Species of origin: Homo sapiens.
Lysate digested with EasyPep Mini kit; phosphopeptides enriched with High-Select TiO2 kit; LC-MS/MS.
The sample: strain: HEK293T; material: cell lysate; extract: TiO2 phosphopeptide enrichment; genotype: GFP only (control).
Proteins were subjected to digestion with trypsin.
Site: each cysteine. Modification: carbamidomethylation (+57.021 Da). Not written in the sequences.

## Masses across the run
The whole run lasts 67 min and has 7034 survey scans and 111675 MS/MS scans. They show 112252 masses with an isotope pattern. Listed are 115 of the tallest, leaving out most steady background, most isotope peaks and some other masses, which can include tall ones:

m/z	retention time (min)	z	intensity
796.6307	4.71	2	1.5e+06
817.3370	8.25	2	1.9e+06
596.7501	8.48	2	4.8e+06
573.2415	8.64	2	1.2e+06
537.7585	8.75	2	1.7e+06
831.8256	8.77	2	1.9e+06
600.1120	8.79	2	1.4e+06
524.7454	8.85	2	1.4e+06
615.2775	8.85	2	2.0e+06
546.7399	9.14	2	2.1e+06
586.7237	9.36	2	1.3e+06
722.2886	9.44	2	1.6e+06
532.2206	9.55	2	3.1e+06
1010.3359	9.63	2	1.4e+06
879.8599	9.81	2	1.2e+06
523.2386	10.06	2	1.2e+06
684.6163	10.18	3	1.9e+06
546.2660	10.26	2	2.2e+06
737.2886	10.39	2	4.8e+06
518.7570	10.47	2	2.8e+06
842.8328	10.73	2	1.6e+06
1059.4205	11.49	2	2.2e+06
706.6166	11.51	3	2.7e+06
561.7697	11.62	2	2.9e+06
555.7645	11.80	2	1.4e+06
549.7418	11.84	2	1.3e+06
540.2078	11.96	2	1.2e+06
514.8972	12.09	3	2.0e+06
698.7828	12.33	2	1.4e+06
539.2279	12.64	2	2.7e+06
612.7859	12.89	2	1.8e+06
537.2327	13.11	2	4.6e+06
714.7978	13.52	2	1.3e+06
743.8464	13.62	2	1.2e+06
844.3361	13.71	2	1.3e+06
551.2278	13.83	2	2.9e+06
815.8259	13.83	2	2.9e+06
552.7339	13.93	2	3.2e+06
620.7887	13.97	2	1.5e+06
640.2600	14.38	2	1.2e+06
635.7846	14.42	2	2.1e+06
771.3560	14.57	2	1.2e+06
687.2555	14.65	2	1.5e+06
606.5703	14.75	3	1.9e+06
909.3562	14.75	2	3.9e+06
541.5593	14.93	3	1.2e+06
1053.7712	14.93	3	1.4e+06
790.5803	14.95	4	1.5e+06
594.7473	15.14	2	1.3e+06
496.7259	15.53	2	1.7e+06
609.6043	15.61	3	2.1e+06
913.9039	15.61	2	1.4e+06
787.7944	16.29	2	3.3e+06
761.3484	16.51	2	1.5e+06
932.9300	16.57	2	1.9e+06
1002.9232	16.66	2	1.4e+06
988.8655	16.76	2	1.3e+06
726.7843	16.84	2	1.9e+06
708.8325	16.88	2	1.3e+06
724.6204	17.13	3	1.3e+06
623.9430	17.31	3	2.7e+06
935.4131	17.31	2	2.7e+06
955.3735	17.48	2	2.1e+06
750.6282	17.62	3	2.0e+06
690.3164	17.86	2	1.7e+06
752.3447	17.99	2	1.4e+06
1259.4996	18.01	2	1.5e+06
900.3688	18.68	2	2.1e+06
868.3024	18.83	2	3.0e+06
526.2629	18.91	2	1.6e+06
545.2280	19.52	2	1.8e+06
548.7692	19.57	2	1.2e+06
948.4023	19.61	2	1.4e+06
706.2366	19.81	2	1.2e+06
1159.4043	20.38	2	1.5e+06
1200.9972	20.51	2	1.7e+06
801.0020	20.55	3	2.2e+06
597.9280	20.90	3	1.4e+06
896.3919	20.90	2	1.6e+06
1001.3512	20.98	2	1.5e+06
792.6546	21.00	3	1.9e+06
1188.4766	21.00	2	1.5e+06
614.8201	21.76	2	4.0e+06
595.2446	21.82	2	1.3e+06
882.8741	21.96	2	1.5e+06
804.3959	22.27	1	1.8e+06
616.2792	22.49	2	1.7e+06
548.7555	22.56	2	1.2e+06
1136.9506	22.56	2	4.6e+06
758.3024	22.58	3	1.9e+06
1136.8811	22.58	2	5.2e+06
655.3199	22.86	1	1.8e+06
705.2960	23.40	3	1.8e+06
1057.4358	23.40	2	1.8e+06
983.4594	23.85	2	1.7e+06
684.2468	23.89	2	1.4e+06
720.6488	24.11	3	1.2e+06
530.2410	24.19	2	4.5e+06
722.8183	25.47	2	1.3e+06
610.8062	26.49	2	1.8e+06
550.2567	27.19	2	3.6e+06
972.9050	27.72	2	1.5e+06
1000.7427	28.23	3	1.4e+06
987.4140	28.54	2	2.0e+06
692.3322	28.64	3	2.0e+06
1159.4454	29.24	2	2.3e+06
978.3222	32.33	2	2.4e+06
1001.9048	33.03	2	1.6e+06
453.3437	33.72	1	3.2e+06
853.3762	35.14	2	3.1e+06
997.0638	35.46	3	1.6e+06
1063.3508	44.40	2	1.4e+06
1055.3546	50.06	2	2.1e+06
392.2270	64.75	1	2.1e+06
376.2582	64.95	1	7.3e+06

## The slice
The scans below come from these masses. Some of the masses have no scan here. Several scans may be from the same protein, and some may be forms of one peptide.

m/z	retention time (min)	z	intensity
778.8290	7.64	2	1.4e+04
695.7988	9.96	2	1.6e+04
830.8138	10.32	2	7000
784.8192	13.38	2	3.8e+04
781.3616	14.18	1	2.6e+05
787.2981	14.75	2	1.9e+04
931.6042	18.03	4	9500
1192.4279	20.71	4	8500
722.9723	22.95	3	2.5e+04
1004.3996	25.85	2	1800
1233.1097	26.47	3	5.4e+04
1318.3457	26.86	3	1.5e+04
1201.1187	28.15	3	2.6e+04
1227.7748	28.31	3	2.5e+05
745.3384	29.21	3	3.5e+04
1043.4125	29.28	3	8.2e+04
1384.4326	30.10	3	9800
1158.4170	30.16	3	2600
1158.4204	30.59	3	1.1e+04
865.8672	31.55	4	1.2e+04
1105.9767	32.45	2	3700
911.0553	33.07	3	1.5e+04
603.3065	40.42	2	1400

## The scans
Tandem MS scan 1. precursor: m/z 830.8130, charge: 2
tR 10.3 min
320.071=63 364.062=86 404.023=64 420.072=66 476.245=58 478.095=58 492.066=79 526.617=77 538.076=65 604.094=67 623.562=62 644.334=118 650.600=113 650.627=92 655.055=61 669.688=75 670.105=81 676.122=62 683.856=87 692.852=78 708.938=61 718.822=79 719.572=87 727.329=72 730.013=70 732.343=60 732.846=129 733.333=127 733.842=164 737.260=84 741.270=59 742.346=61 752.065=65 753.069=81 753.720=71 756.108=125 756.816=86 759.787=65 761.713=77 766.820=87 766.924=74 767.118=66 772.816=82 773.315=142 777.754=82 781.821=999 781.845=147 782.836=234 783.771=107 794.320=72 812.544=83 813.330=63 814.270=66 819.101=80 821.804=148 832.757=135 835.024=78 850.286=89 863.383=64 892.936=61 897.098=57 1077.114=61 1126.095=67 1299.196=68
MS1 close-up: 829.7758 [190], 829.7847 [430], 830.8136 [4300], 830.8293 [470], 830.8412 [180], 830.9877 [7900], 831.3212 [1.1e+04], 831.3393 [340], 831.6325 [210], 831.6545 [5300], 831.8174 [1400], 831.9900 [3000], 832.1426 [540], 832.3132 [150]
Fragment assignments: 476.245 -> y4 | 644.334 -> y6 +PA | 850.286 -> b7 | 794.320 -> y7-NH3 | 781.821 -> precursor-H3PO4(2+) | 821.804 -> precursor-H2O(2+)
Possible identities:
1. GSS[Phospho]S[Phospho]RSKS[Phospho]PASVDR | 0.10
2. GS[Phospho]SS[Phospho]RSKS[Phospho]PASVDR | 0.05
3. GS[Phospho]S[Phospho]SRSKS[Phospho]PASVDR | 0.05
4. GSSS[Phospho]RS[Phospho]KS[Phospho]PASVDR | 0.05
5. none of these | 0.75
The peaks do not settle the modification site.
Source protein: Serine/arginine-rich splicing factor 5 (SRSF5, Q13243), if the peptide is right

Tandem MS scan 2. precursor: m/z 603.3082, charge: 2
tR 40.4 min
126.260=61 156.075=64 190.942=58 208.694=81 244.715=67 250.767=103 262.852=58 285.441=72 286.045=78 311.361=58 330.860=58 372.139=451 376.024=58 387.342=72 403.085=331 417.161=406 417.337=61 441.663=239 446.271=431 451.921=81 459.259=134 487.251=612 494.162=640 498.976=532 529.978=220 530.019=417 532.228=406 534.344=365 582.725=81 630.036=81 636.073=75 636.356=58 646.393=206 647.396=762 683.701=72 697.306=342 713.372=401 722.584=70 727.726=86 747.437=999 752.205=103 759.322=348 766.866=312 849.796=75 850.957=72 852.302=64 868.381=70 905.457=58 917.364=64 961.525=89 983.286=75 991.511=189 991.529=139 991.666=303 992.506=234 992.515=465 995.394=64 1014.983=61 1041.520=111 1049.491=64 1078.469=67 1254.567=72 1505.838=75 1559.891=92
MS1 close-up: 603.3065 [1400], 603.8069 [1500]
Fragment assignments: 446.271 -> y3 +WIK | 646.393 -> y5 +IS | 747.437 -> y6 +T | 991.511 -> y8 +DE | 487.251 -> y8-H2O(2+) | 992.506 -> y8+i
Possible identities:
1. DVDETISWIK | 0.65
2. none of these | 0.35
Source protein: Spectrin alpha chain, non-erythrocytic 1 (SPTAN1, Q13813), if the peptide is right

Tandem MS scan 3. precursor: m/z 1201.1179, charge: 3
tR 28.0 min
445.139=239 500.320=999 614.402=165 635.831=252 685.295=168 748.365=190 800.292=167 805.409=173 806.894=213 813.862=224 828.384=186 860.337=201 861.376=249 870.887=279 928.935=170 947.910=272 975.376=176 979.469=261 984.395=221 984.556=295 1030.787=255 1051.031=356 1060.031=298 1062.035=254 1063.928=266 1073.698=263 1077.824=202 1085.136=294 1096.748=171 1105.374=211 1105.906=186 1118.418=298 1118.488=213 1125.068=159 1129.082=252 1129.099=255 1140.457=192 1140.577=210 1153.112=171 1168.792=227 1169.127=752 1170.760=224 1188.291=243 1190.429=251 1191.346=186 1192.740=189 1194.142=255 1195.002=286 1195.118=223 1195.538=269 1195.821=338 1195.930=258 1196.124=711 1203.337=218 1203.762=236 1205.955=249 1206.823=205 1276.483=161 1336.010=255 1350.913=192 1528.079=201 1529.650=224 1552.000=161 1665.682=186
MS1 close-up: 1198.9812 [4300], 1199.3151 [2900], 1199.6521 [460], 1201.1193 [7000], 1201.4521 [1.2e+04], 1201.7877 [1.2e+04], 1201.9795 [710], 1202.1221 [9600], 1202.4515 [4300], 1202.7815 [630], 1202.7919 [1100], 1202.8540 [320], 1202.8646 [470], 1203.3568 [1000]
Fragment assignments: 500.320 -> y4 | 1140.457 -> y19(2+) | 1205.955 -> y20(2+) +M | 861.376 -> y15-H3PO4(2+) | 800.292 -> b7-H2O | 1195.118 -> precursor-H2O(3+)
Possible identities:
1. EVEEDSEDEEMSEDEEDDS[Phospho]S[Phospho]GEEVVIPQKK | 0.35
2. EVEEDSEDEEMS[Phospho]EDEEDDSS[Phospho]GEEVVIPQKK | 0.05
3. EVEEDSEDEEMS[Phospho]EDEEDDS[Phospho]SGEEVVIPQKK | 0.05
4. none of these | 0.55
The peaks do not settle the modification site.
Source protein: Nucleolin (NCL, P19338), if the peptide is right

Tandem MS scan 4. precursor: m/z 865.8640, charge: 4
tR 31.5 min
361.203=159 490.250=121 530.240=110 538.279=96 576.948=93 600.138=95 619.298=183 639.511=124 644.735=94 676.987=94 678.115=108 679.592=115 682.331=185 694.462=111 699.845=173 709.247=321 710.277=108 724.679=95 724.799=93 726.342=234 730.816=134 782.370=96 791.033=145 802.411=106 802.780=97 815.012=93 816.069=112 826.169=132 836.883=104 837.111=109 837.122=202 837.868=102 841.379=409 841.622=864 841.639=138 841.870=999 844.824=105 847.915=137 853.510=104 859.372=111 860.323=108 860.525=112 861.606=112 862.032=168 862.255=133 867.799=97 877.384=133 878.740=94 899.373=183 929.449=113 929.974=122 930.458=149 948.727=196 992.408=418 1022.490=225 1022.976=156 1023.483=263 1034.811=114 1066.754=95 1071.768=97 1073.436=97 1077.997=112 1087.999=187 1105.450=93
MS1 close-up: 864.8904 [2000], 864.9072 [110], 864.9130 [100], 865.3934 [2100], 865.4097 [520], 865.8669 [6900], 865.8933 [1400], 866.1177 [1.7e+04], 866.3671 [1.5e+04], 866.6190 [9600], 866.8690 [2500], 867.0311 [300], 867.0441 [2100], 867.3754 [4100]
Fragment assignments: 361.203 -> y3 +DVK | 490.250 -> y4 +E | 619.298 -> y5 +E | 877.384 -> y7 +EE | 992.408 -> y8 +D | 644.735 -> y10(2+) +S[Phospho]E | 709.247 -> y11(2+) +E | 576.948 -> b17(3+) | 929.449 -> b18(2+) +E | 1022.490 -> b20(2+) +DA | 862.032 -> b24(3+) | 1105.450 -> b30(3+) | 859.372 -> y7-H2O | 1077.997 -> b21-H2O(2+) | 841.379 -> precursor-H3PO4(4+) | 861.606 -> precursor-NH3(4+) | 841.622 -> precursor-H3PO4(4+)+i | 841.870 -> precursor-H3PO4(4+)+2i
Possible identities:
1. CGSGPVHISGQHLVAVEEDAES[Phospho]EDEEEEDVK | 0.75
2. CGSGPVHIS[Phospho]GQHLVAVEEDAESEDEEEEDVK | 0.10
3. none of these | 0.15
The peaks do not settle the modification site.
Source protein: Nucleophosmin (NPM1, P06748)

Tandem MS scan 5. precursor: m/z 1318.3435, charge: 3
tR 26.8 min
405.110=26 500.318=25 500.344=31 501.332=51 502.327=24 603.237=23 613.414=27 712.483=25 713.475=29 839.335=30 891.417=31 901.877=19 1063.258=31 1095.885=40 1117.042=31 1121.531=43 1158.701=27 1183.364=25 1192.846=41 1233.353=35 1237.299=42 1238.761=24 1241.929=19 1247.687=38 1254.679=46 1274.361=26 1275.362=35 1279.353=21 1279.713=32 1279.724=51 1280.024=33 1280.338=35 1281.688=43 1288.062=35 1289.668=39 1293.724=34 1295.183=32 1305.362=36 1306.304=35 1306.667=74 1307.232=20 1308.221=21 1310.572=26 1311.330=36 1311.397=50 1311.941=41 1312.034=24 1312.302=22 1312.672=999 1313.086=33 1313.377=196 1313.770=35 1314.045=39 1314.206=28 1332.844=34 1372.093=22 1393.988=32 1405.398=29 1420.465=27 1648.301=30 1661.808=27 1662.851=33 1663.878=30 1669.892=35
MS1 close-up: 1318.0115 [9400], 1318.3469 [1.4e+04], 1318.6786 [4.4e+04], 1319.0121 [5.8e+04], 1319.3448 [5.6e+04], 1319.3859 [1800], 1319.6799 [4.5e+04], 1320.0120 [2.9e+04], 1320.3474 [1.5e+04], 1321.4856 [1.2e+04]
Fragment assignments: no ion series assigned
Possible identities: no confident match

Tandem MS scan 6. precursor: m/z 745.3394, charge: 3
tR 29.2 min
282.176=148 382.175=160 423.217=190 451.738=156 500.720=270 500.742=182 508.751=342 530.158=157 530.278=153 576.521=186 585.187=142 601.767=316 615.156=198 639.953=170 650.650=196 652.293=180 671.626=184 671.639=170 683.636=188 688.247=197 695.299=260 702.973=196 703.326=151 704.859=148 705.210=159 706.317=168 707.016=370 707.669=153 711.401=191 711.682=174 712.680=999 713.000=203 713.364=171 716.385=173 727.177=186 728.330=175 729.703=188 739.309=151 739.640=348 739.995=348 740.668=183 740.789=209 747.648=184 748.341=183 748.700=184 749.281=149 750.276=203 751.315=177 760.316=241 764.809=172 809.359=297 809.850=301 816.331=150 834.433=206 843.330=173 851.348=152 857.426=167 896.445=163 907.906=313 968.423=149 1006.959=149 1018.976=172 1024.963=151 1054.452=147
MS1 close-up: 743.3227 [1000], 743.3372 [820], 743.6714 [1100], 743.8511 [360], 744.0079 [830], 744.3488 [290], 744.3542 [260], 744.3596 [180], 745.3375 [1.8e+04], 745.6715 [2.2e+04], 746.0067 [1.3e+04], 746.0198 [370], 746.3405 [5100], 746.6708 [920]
Fragment assignments: 500.720 -> y9(2+) | 695.299 -> y13(2+) | 809.359 -> y15(2+) +VE | 716.385 -> b7 | 451.738 -> y9-H3PO4(2+) | 508.751 -> y10-H3PO4(2+) | 751.315 -> y14-NH3(2+) | 1018.976 -> y20-H3PO4(2+) | 282.176 -> b3-H2O | 712.680 -> precursor-H3PO4(3+)
Possible identities:
1. VSITSEVESTSNS[Phospho]PSSSSLQK | 0.25
2. VSITSEVESTSNSPS[Phospho]SSSLQK | 0.15
3. VSITSEVESTSNSPSS[Phospho]SSLQK | 0.10
4. VSITSEVESTSNSPSSS[Phospho]SLQK | 0.10
5. none of these | 0.40
The peaks do not settle the modification site.
Source protein: Copper-transporting ATPase 1 (ATP7A, Q04656), if the peptide is right

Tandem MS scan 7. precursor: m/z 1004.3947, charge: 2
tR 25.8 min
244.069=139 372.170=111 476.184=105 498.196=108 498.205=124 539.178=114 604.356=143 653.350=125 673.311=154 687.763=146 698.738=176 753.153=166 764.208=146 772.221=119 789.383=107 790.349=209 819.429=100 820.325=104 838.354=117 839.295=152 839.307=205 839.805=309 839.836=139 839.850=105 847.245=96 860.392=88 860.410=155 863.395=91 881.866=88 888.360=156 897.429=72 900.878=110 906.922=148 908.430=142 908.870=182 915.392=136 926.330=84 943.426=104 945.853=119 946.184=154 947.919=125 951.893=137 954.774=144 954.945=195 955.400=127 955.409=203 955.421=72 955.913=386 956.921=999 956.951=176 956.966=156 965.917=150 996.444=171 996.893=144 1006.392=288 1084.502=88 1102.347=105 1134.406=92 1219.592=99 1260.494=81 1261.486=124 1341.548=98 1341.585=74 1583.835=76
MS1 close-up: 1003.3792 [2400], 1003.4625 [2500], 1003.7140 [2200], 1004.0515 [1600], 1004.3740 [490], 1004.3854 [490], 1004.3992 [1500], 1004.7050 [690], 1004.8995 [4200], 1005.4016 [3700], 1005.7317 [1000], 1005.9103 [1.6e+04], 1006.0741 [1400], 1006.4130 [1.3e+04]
Fragment assignments: no ion series assigned
Possible identities: unknown

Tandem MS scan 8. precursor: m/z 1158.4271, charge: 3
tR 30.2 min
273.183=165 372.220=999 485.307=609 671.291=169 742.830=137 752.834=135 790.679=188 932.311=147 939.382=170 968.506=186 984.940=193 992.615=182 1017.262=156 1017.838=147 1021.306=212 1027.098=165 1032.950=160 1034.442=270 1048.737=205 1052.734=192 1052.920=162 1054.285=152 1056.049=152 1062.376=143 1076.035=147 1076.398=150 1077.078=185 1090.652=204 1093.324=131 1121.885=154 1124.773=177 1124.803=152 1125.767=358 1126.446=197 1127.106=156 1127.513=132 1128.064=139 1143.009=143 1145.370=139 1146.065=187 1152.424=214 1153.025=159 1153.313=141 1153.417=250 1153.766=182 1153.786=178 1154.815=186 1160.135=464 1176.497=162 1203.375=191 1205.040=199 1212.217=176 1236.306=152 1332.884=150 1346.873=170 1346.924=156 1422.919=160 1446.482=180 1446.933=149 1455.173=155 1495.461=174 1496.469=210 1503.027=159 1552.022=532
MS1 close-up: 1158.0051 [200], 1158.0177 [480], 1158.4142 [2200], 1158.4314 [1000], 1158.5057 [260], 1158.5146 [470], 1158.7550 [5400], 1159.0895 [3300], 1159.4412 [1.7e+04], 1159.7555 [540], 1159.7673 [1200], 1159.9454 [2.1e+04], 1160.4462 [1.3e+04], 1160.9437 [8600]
Fragment assignments: 372.220 -> y3 +PQK | 485.307 -> y4 +I | 1076.398 -> y18(2+) | 1062.376 -> b9 | 1125.767 -> precursor-H3PO4(3+) | 1152.424 -> precursor-H2O(3+)
Possible identities:
1. EVEEDSEDEEMSEDEEDDS[Phospho]S[Phospho]GEEVVIPQK | 0.35
2. EVEEDSEDEEMS[Phospho]EDEEDDSS[Phospho]GEEVVIPQK | 0.10
3. EVEEDSEDEEMS[Phospho]EDEEDDS[Phospho]SGEEVVIPQK | 0.10
4. none of these | 0.45
The peaks do not settle the modification site.
Source protein: Nucleolin (NCL, P19338), if the peptide is right

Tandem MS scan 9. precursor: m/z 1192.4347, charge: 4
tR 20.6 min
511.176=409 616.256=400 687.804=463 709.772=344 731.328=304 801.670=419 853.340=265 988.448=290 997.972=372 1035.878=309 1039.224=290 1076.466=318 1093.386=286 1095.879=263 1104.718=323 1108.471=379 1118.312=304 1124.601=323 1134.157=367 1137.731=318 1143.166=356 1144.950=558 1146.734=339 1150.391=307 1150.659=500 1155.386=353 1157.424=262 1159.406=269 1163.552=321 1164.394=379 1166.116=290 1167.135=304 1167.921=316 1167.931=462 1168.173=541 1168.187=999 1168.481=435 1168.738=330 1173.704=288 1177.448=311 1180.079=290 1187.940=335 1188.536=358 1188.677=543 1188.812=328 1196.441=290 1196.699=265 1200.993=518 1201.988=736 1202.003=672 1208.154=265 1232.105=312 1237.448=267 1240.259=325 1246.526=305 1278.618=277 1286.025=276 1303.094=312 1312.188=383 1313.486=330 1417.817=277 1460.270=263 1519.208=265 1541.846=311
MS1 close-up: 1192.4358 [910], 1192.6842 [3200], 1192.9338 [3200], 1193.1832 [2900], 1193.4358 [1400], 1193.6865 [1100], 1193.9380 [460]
Fragment assignments: no ion series assigned
Possible identities: unassigned

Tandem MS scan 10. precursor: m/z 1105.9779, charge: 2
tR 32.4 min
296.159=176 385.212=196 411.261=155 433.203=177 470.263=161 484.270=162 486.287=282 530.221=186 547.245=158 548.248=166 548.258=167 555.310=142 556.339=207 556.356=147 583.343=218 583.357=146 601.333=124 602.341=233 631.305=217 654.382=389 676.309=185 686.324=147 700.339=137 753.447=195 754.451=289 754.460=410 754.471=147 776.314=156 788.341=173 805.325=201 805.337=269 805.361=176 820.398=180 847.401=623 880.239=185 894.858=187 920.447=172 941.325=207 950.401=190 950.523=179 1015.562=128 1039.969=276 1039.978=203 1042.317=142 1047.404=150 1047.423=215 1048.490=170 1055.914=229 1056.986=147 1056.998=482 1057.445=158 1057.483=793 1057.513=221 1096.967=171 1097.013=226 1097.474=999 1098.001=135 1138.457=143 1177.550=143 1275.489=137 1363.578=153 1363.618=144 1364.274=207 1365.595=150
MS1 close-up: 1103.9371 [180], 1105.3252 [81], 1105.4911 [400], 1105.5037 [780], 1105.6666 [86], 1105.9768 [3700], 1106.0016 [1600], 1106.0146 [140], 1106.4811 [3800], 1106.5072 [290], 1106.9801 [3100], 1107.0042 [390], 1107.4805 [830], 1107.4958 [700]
Fragment assignments: 433.203 -> y3 +EER | 547.245 -> y4 +N | 805.337 -> y6 +EE | 484.270 -> b5 | 583.343 -> b6 +V | 654.382 -> b7 +A | 753.447 -> b8 +V | 920.447 -> b9 +S[Phospho] | 1048.490 -> b10 +Q | 1177.550 -> b11 +E | 530.221 -> y4-NH3 | 296.159 -> b3-H2O | 950.523 -> b10-H3PO4 | 1056.986 -> precursor-H3PO4(2+) | 1096.967 -> precursor-H2O(2+) | 1097.474 -> precursor-NH3(2+)
Possible identities:
1. ELAVAVAVS[Phospho]QENDEENEER | 0.95
Source protein: Peptidylprolyl isomerase domain and WD repeat-containing protein 1 (PPWD1, Q96BP3)

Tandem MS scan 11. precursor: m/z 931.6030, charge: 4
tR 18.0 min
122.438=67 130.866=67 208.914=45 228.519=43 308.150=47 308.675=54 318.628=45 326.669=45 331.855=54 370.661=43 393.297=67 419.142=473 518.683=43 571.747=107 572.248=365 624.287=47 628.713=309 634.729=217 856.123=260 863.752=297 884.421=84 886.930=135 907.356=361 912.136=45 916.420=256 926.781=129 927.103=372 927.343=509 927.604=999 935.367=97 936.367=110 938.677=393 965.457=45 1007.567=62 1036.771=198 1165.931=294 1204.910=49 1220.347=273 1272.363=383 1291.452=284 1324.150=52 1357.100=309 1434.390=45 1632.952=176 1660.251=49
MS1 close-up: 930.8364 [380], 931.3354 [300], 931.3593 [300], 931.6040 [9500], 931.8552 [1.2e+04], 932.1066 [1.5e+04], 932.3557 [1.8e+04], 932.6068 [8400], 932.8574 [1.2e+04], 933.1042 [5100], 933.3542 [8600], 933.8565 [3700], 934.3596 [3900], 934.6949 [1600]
Fragment assignments: no ion series assigned
Possible identities: none found

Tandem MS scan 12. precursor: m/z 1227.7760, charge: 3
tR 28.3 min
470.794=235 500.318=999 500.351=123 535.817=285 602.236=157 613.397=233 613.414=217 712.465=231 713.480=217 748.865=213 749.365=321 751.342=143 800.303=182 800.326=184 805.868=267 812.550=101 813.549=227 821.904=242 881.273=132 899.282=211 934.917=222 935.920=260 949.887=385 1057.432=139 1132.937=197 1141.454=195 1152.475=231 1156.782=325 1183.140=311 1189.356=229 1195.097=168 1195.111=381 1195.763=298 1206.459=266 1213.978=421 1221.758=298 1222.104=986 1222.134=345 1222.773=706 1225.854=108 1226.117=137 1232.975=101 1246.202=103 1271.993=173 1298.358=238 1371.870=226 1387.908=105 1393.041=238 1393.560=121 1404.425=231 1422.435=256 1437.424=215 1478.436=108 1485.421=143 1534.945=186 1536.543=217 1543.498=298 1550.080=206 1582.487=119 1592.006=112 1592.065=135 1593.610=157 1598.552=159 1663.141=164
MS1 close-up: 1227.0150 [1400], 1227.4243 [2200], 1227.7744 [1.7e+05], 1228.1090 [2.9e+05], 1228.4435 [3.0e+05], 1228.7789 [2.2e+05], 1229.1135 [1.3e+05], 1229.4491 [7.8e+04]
Fragment assignments: 500.318 -> y4 | 613.397 -> y5 +I | 712.465 -> y6 +V | 470.794 -> y8(2+) +EV | 805.868 -> y14(2+) | 934.917 -> y16(2+) +EE | 602.236 -> b5 | 800.303 -> b7-H3PO4 | 1195.111 -> precursor-H3PO4(3+) | 1221.758 -> precursor-H2O(3+) | 1222.104 -> precursor-NH3(3+)
Possible identities:
1. EVEEDS[Phospho]EDEEMS[Phospho]EDEEDDS[Phospho]SGEEVVIPQKK | 0.35
2. EVEEDS[Phospho]EDEEMS[Phospho]EDEEDDSS[Phospho]GEEVVIPQKK | 0.35
3. EVEEDS[Phospho]EDEEMSEDEEDDS[Phospho]S[Phospho]GEEVVIPQKK | 0.05
4. none of these | 0.25
The peaks do not settle the modification site.
Source protein: Nucleolin (NCL, P19338), if the peptide is right

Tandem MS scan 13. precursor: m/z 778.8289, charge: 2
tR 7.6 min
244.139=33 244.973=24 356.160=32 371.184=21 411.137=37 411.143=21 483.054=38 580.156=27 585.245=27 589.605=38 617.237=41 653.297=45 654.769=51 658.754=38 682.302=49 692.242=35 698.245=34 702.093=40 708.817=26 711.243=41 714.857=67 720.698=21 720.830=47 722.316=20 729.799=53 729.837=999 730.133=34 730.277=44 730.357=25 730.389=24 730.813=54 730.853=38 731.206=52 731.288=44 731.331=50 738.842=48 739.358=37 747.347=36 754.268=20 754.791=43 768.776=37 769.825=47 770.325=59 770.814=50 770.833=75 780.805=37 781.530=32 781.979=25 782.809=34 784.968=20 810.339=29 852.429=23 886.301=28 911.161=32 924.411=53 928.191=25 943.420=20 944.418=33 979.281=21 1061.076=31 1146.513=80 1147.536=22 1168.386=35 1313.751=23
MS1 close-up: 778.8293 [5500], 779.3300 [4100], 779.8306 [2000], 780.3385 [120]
Fragment assignments: 747.347 -> y6 | 1146.513 -> y10 | 244.139 -> b2 +RS | 411.137 -> b3 +S[Phospho] | 711.243 -> b6 +GEN | 943.420 -> y8-NH3 | 729.837 -> precursor-H3PO4(2+) | 769.825 -> precursor-H2O(2+) | 770.325 -> precursor-H2O(2+)+i | 770.833 -> precursor-H2O(2+)+2i
Possible identities:
1. RSS[Phospho]GENVENNSQR | 0.75
2. RS[Phospho]SGENVENNSQR | 0.15
The peaks do not settle the modification site.
Source protein: E3 ubiquitin-protein ligase RLIM (RLIM, Q9NVW2)

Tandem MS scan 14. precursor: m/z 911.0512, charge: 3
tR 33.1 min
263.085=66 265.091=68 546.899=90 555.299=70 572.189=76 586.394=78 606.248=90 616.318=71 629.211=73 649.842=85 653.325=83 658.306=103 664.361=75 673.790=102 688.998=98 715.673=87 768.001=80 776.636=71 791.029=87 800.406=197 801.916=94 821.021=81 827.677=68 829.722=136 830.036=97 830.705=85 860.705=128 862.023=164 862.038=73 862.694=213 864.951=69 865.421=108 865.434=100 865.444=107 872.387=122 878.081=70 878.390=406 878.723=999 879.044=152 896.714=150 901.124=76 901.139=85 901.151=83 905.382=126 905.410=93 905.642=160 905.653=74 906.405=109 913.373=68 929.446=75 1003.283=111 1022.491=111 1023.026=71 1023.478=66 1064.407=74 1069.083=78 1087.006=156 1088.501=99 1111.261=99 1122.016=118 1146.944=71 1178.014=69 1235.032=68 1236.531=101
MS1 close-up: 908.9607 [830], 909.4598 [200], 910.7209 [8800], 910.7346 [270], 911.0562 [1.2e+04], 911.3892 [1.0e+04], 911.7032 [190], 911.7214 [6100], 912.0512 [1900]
Fragment assignments: 263.085 -> y2 +DE | 1003.283 -> y8 | 800.406 -> b16(2+) | 929.446 -> b18(2+) +EE | 1022.491 -> b20(2+) +DA | 1087.006 -> b21(2+) +E | 1235.032 -> b23(2+) +S[Phospho]E | 913.373 -> y17-H3PO4(2+) | 878.390 -> precursor-H3PO4(3+) | 905.382 -> precursor-NH3(3+) | 878.723 -> precursor-H3PO4(3+)+i
Possible identities:
1. CGSGPVHISGQHLVAVEEDAES[Phospho]EDE | 0.60
2. none of these | 0.40
Source protein: Nucleophosmin (NPM1, P06748), if the peptide is right

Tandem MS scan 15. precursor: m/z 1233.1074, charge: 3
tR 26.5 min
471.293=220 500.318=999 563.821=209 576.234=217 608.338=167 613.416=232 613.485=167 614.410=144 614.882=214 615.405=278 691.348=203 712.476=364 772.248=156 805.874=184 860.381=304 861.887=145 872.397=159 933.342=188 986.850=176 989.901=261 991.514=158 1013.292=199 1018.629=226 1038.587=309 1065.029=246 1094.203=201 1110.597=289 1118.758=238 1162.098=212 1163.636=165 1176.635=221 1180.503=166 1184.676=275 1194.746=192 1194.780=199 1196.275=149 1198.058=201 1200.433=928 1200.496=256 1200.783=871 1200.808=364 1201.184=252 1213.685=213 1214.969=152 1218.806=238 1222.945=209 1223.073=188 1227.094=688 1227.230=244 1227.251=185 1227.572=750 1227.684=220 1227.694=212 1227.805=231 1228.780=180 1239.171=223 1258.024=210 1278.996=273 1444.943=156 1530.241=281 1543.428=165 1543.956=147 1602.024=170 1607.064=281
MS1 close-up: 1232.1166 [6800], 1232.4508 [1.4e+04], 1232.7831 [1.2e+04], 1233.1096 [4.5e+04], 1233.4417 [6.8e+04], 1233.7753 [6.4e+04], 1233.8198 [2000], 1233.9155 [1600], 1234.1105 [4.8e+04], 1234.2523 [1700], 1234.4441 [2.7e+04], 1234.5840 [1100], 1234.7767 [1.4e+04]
Fragment assignments: 500.318 -> y4 | 712.476 -> y6 +VI | 563.821 -> y10(2+) | 1213.685 -> y11 +S | 805.874 -> y14(2+) +DDS[Phospho] | 1013.292 -> b8 | 861.887 -> y15-NH3(2+) | 1200.433 -> precursor-H3PO4(3+) | 1227.094 -> precursor-H2O(3+)
Possible identities:
1. EVEEDS[Phospho]EDEEM[Oxidation]S[Phospho]EDEEDDS[Phospho]SGEEVVIPQKK | 0.40
2. none of these | 0.60
Source protein: Nucleolin (NCL, P19338), if the peptide is right

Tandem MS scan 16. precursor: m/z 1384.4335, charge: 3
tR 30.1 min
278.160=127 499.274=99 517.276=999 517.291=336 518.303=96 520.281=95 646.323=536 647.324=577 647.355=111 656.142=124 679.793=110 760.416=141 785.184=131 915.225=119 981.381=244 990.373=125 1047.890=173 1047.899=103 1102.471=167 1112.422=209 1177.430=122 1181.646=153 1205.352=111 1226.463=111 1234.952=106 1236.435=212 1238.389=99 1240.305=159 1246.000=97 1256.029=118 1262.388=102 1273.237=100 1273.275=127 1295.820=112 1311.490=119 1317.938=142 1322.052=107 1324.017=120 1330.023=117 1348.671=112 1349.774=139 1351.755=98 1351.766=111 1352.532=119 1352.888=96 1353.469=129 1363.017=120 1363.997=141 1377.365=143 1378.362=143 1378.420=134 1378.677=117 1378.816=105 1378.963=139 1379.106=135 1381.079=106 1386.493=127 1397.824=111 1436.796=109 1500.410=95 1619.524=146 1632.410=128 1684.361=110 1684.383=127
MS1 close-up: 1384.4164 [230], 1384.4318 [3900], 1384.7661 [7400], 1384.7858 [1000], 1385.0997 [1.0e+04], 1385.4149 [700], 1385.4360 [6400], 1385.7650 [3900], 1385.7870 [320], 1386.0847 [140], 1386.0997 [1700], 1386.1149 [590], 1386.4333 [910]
Fragment assignments: 517.276 -> y5 | 646.323 -> y6 +E | 990.373 -> y17(2+) | 1047.899 -> y18(2+) +D | 1112.422 -> y19(2+) +E | 1619.524 -> y27(2+) | 656.142 -> b5 | 785.184 -> b6 +E | 1684.383 -> b13 | 679.793 -> y12-H2O(2+) | 981.381 -> y17-H2O(2+) | 1351.766 -> precursor-H3PO4(3+) | 1378.420 -> precursor-H2O(3+)
Possible identities:
1. EDS[Phospho]DEEEDDDS[Phospho]EEDEEDDEDEDEDEDEIEPAAMK | 0.90
Source protein: Nucleolin (NCL, P19338)

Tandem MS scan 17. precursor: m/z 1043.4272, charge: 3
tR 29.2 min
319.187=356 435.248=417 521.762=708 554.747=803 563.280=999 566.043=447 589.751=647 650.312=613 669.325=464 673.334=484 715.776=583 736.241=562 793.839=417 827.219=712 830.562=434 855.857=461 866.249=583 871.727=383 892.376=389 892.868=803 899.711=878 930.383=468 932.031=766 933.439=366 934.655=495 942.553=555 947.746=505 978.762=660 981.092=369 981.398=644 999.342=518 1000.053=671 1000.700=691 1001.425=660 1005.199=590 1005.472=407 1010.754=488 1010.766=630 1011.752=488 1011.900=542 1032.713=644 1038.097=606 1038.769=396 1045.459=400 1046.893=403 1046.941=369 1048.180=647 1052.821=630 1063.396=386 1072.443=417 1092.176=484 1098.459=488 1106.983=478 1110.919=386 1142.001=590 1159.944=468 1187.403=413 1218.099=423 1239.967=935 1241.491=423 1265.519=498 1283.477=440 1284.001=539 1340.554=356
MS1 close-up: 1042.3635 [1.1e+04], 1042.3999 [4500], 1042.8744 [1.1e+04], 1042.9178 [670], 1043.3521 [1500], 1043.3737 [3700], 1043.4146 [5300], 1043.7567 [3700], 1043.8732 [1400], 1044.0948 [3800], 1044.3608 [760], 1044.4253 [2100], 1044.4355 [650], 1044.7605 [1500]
Fragment assignments: 892.376 -> y16(2+) | 1239.967 -> y22(2+) | 1283.477 -> y23(2+) +S | 563.280 -> b5 | 650.312 -> b6 +S | 933.439 -> b9 +PAD | 1010.766 -> precursor-H3PO4(3+)
Possible identities:
1. STFVQSPADACT[Phospho]PPDTS[Phospho]SASEDEGSLRR | 0.10
2. STFVQSPADACT[Phospho]PPDTSSASEDEGS[Phospho]LRR | 0.10
3. STFVQSPADACT[Phospho]PPDTSS[Phospho]ASEDEGSLRR | 0.10
4. STFVQSPADACT[Phospho]PPDTSSAS[Phospho]EDEGSLRR | 0.10
5. none of these | 0.60
The peaks do not settle the modification site.
Source protein: Disco-interacting protein 2 homolog B (DIP2B, Q9P265), if the peptide is right

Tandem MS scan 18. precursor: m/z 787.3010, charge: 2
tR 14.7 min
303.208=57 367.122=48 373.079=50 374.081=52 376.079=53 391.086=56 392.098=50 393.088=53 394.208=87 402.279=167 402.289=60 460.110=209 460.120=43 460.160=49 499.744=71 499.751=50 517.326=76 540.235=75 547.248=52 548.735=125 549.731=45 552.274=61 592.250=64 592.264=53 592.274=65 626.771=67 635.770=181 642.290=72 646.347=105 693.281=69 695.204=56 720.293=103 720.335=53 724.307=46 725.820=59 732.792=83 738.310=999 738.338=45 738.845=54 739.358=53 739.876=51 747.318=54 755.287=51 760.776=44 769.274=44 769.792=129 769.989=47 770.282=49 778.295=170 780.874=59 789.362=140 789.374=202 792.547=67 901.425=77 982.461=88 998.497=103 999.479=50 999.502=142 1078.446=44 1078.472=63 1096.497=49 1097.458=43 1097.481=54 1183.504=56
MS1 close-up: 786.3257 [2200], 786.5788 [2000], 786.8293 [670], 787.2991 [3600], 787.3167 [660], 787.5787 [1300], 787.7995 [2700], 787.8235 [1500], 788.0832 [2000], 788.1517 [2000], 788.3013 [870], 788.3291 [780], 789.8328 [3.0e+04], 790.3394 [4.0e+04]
Fragment assignments: no ion series assigned
Possible identities: no reliable match

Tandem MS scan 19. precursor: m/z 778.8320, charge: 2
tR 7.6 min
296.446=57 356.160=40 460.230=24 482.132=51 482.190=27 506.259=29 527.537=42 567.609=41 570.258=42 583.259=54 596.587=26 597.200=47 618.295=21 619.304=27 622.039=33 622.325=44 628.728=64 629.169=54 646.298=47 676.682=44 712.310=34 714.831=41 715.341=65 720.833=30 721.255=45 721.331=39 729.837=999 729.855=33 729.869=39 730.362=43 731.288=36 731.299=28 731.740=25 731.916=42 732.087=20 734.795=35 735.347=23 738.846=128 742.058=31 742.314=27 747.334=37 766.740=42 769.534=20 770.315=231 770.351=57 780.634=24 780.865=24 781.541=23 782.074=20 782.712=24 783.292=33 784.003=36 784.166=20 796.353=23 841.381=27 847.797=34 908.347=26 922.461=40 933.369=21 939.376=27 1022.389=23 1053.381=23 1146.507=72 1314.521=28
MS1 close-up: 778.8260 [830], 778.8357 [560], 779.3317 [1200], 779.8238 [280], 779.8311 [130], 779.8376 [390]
Fragment assignments: 618.295 -> y5 | 747.334 -> y6 +E | 1146.507 -> y10 | 597.200 -> b5 | 1053.381 -> b9 | 841.381 -> b8-H3PO4 | 729.837 -> precursor-H3PO4(2+) | 770.315 -> precursor-NH3(2+)
Possible identities:
1. RSS[Phospho]GENVENNSQR | 0.50
2. RS[Phospho]SGENVENNSQR | 0.35
The peaks do not settle the modification site.
Source protein: E3 ubiquitin-protein ligase RLIM (RLIM, Q9NVW2)

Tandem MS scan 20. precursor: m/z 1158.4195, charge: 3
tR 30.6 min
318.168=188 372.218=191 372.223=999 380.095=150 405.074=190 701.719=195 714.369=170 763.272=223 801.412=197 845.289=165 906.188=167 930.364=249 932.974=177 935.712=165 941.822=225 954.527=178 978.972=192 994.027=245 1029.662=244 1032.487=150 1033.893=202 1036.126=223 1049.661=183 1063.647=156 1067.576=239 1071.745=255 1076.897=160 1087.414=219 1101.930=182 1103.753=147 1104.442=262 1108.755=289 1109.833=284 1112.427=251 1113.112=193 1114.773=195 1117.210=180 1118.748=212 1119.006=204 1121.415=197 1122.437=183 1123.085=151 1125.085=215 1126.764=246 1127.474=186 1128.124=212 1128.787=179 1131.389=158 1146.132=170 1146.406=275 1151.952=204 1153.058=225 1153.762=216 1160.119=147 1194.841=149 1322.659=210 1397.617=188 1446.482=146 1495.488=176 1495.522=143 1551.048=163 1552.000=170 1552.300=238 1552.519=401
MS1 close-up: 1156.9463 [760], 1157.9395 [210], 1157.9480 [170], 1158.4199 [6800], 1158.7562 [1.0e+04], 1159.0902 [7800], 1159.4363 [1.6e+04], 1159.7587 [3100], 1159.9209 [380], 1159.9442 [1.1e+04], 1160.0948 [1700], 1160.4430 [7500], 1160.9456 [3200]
Fragment assignments: 372.223 -> y3 +PQK | 1101.930 -> y19(2+) | 1067.576 -> y10-H3PO4
Possible identities:
1. EVEEDS[Phospho]EDEEMSEDEEDDSS[Phospho]GEEVVIPQK | 0.30
2. EVEEDSEDEEMSEDEEDDS[Phospho]S[Phospho]GEEVVIPQK | 0.15
3. EVEEDSEDEEMS[Phospho]EDEEDDSS[Phospho]GEEVVIPQK | 0.05
4. none of these | 0.50
The peaks do not settle the modification site.
Source protein: Nucleolin (NCL, P19338), if the peptide is right

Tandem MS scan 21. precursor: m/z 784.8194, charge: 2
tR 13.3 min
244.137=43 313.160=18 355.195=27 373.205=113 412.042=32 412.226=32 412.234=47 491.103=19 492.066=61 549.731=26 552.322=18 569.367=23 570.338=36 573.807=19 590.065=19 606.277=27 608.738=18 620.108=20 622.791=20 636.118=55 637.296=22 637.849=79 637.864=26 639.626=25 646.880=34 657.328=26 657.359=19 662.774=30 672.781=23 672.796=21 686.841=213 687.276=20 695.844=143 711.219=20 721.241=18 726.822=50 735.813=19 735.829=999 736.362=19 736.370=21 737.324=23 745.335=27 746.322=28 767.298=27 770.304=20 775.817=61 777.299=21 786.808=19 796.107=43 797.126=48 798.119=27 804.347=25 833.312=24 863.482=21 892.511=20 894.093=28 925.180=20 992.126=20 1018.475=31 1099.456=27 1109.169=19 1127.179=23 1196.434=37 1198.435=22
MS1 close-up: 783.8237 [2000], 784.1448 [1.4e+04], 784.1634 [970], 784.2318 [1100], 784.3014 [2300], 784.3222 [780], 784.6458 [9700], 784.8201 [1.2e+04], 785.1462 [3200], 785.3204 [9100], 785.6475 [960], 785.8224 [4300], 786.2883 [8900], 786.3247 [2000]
Fragment assignments: 373.205 -> y3 +PEK | 244.137 -> b2 +SR | 833.312 -> b6 | 1196.434 -> b9 +S[Phospho]PV | 355.195 -> y3-H2O | 313.160 -> b3-H3PO4 | 412.234 -> b4-H3PO4 | 549.731 -> b9-H3PO4(2+) | 662.774 -> b11-H3PO4(2+) | 735.829 -> precursor-H3PO4(2+) | 775.817 -> precursor-H2O(2+) | 491.103 -> int(S[Phospho]RS[Phospho])
Possible identities:
1. SRS[Phospho]VS[Phospho]RS[Phospho]PVPEK | 0.35
2. S[Phospho]RSVS[Phospho]RS[Phospho]PVPEK | 0.20
3. S[Phospho]RS[Phospho]VSRS[Phospho]PVPEK | 0.10
4. none of these | 0.35
The peaks do not settle the modification site.
Source protein: Serine/arginine-rich splicing factor 5 (SRSF5, Q13243), if the peptide is right

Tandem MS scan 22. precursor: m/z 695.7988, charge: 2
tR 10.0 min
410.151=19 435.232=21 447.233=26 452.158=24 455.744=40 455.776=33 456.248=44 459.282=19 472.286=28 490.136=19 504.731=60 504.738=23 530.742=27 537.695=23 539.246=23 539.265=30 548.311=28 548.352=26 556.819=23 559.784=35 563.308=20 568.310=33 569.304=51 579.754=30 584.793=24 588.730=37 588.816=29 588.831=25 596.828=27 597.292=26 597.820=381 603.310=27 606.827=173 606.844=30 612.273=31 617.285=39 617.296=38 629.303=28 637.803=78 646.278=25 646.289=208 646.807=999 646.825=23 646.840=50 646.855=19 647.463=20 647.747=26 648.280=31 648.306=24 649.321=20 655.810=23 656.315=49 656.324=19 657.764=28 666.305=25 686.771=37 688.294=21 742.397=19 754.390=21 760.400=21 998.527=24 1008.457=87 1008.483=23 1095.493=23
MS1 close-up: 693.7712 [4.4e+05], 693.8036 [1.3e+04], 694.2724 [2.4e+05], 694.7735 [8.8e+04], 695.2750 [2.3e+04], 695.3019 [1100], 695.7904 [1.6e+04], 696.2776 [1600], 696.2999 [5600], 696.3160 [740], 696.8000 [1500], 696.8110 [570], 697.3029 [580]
Fragment assignments: 459.282 -> y3 +RQR | 1008.457 -> y8 | 504.738 -> y8(2+) | 1095.493 -> y9 +S | 742.397 -> y6-H3PO4 | 455.744 -> y8-H3PO4(2+) | 539.246 -> y9-H2O(2+) | 563.308 -> y10-H3PO4(2+) | 646.807 -> precursor-H3PO4(2+) | 456.248 -> y8-H3PO4(2+)+i
Possible identities:
1. S[Phospho]KSPAS[Phospho]VDRQR | 0.80
2. SKS[Phospho]PAS[Phospho]VDRQR | 0.15
The peaks do not settle the modification site.
Source protein: Serine/arginine-rich splicing factor 5 (SRSF5, Q13243)

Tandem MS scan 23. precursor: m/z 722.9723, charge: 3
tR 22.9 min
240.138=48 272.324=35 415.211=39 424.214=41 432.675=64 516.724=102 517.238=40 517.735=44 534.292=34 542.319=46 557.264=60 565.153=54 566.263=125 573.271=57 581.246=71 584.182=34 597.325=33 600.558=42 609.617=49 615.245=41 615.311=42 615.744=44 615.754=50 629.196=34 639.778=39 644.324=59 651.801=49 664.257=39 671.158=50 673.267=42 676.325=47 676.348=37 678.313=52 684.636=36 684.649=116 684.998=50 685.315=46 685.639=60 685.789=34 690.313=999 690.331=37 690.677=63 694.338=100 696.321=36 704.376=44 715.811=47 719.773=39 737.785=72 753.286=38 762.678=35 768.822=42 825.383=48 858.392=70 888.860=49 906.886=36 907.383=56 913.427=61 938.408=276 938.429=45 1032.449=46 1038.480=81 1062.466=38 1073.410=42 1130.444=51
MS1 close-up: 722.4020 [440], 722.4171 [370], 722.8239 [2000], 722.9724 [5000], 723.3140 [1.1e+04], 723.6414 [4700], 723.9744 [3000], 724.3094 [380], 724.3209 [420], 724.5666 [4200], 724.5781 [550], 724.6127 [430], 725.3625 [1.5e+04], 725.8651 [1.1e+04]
Fragment assignments: 678.313 -> b6 | 690.313 -> precursor-H3PO4(3+)
Possible identities:
1. DVSRYGEDNRGYGGS[Phospho]QGGGR | 0.20
2. VWGVGS[Phospho]SKGRDS[Phospho]PIS[Phospho]APAR | 0.05
3. none of these | 0.75

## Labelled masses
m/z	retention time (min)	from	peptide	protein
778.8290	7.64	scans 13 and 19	RSS[Phospho]GENVENNSQR (site uncertain)	RLIM
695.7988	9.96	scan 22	S[Phospho]KSPAS[Phospho]VDRQR (site uncertain)	SRSF5
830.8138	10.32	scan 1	GSS[Phospho]S[Phospho]RSKS[Phospho]PASVDR (only a guess)	SRSF5, if the peptide is right
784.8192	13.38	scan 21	SRS[Phospho]VS[Phospho]RS[Phospho]PVPEK (only a guess)	SRSF5, if the peptide is right
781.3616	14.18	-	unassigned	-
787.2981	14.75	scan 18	unassigned	-
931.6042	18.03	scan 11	unassigned	-
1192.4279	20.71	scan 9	unassigned	-
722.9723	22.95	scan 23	DVSRYGEDNRGYGGS[Phospho]QGGGR (only a guess)	-
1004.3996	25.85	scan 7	unassigned	-
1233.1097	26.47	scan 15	EVEEDS[Phospho]EDEEM[Oxidation]S[Phospho]EDEEDDS[Phospho]SGEEVVIPQKK (only a guess)	NCL, if the peptide is right
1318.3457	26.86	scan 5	unassigned	-
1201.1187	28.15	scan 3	EVEEDSEDEEMSEDEEDDS[Phospho]S[Phospho]GEEVVIPQKK (only a guess)	NCL, if the peptide is right
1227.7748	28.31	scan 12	EVEEDS[Phospho]EDEEMS[Phospho]EDEEDDS[Phospho]SGEEVVIPQKK (only a guess)	NCL, if the peptide is right
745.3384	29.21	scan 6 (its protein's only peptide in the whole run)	VSITSEVESTSNS[Phospho]PSSSSLQK (only a guess)	ATP7A, if the peptide is right (rests on one peptide)
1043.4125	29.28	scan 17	STFVQSPADACT[Phospho]PPDTS[Phospho]SASEDEGSLRR (only a guess)	DIP2B, if the peptide is right
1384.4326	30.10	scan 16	EDS[Phospho]DEEEDDDS[Phospho]EEDEEDDEDEDEDEDEIEPAAMK	NCL
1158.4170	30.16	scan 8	EVEEDSEDEEMSEDEEDDS[Phospho]S[Phospho]GEEVVIPQK (only a guess)	NCL, if the peptide is right
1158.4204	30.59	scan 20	EVEEDS[Phospho]EDEEMSEDEEDDSS[Phospho]GEEVVIPQK (only a guess)	NCL, if the peptide is right
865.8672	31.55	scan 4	CGSGPVHISGQHLVAVEEDAES[Phospho]EDEEEEDVK (site uncertain)	NPM1
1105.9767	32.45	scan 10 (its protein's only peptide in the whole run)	ELAVAVAVS[Phospho]QENDEENEER	PPWD1 (rests on one peptide)
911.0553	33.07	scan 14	CGSGPVHISGQHLVAVEEDAES[Phospho]EDE (uncertain)	NPM1, if the peptide is right
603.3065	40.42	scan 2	DVDETISWIK (uncertain)	SPTAN1, if the peptide is right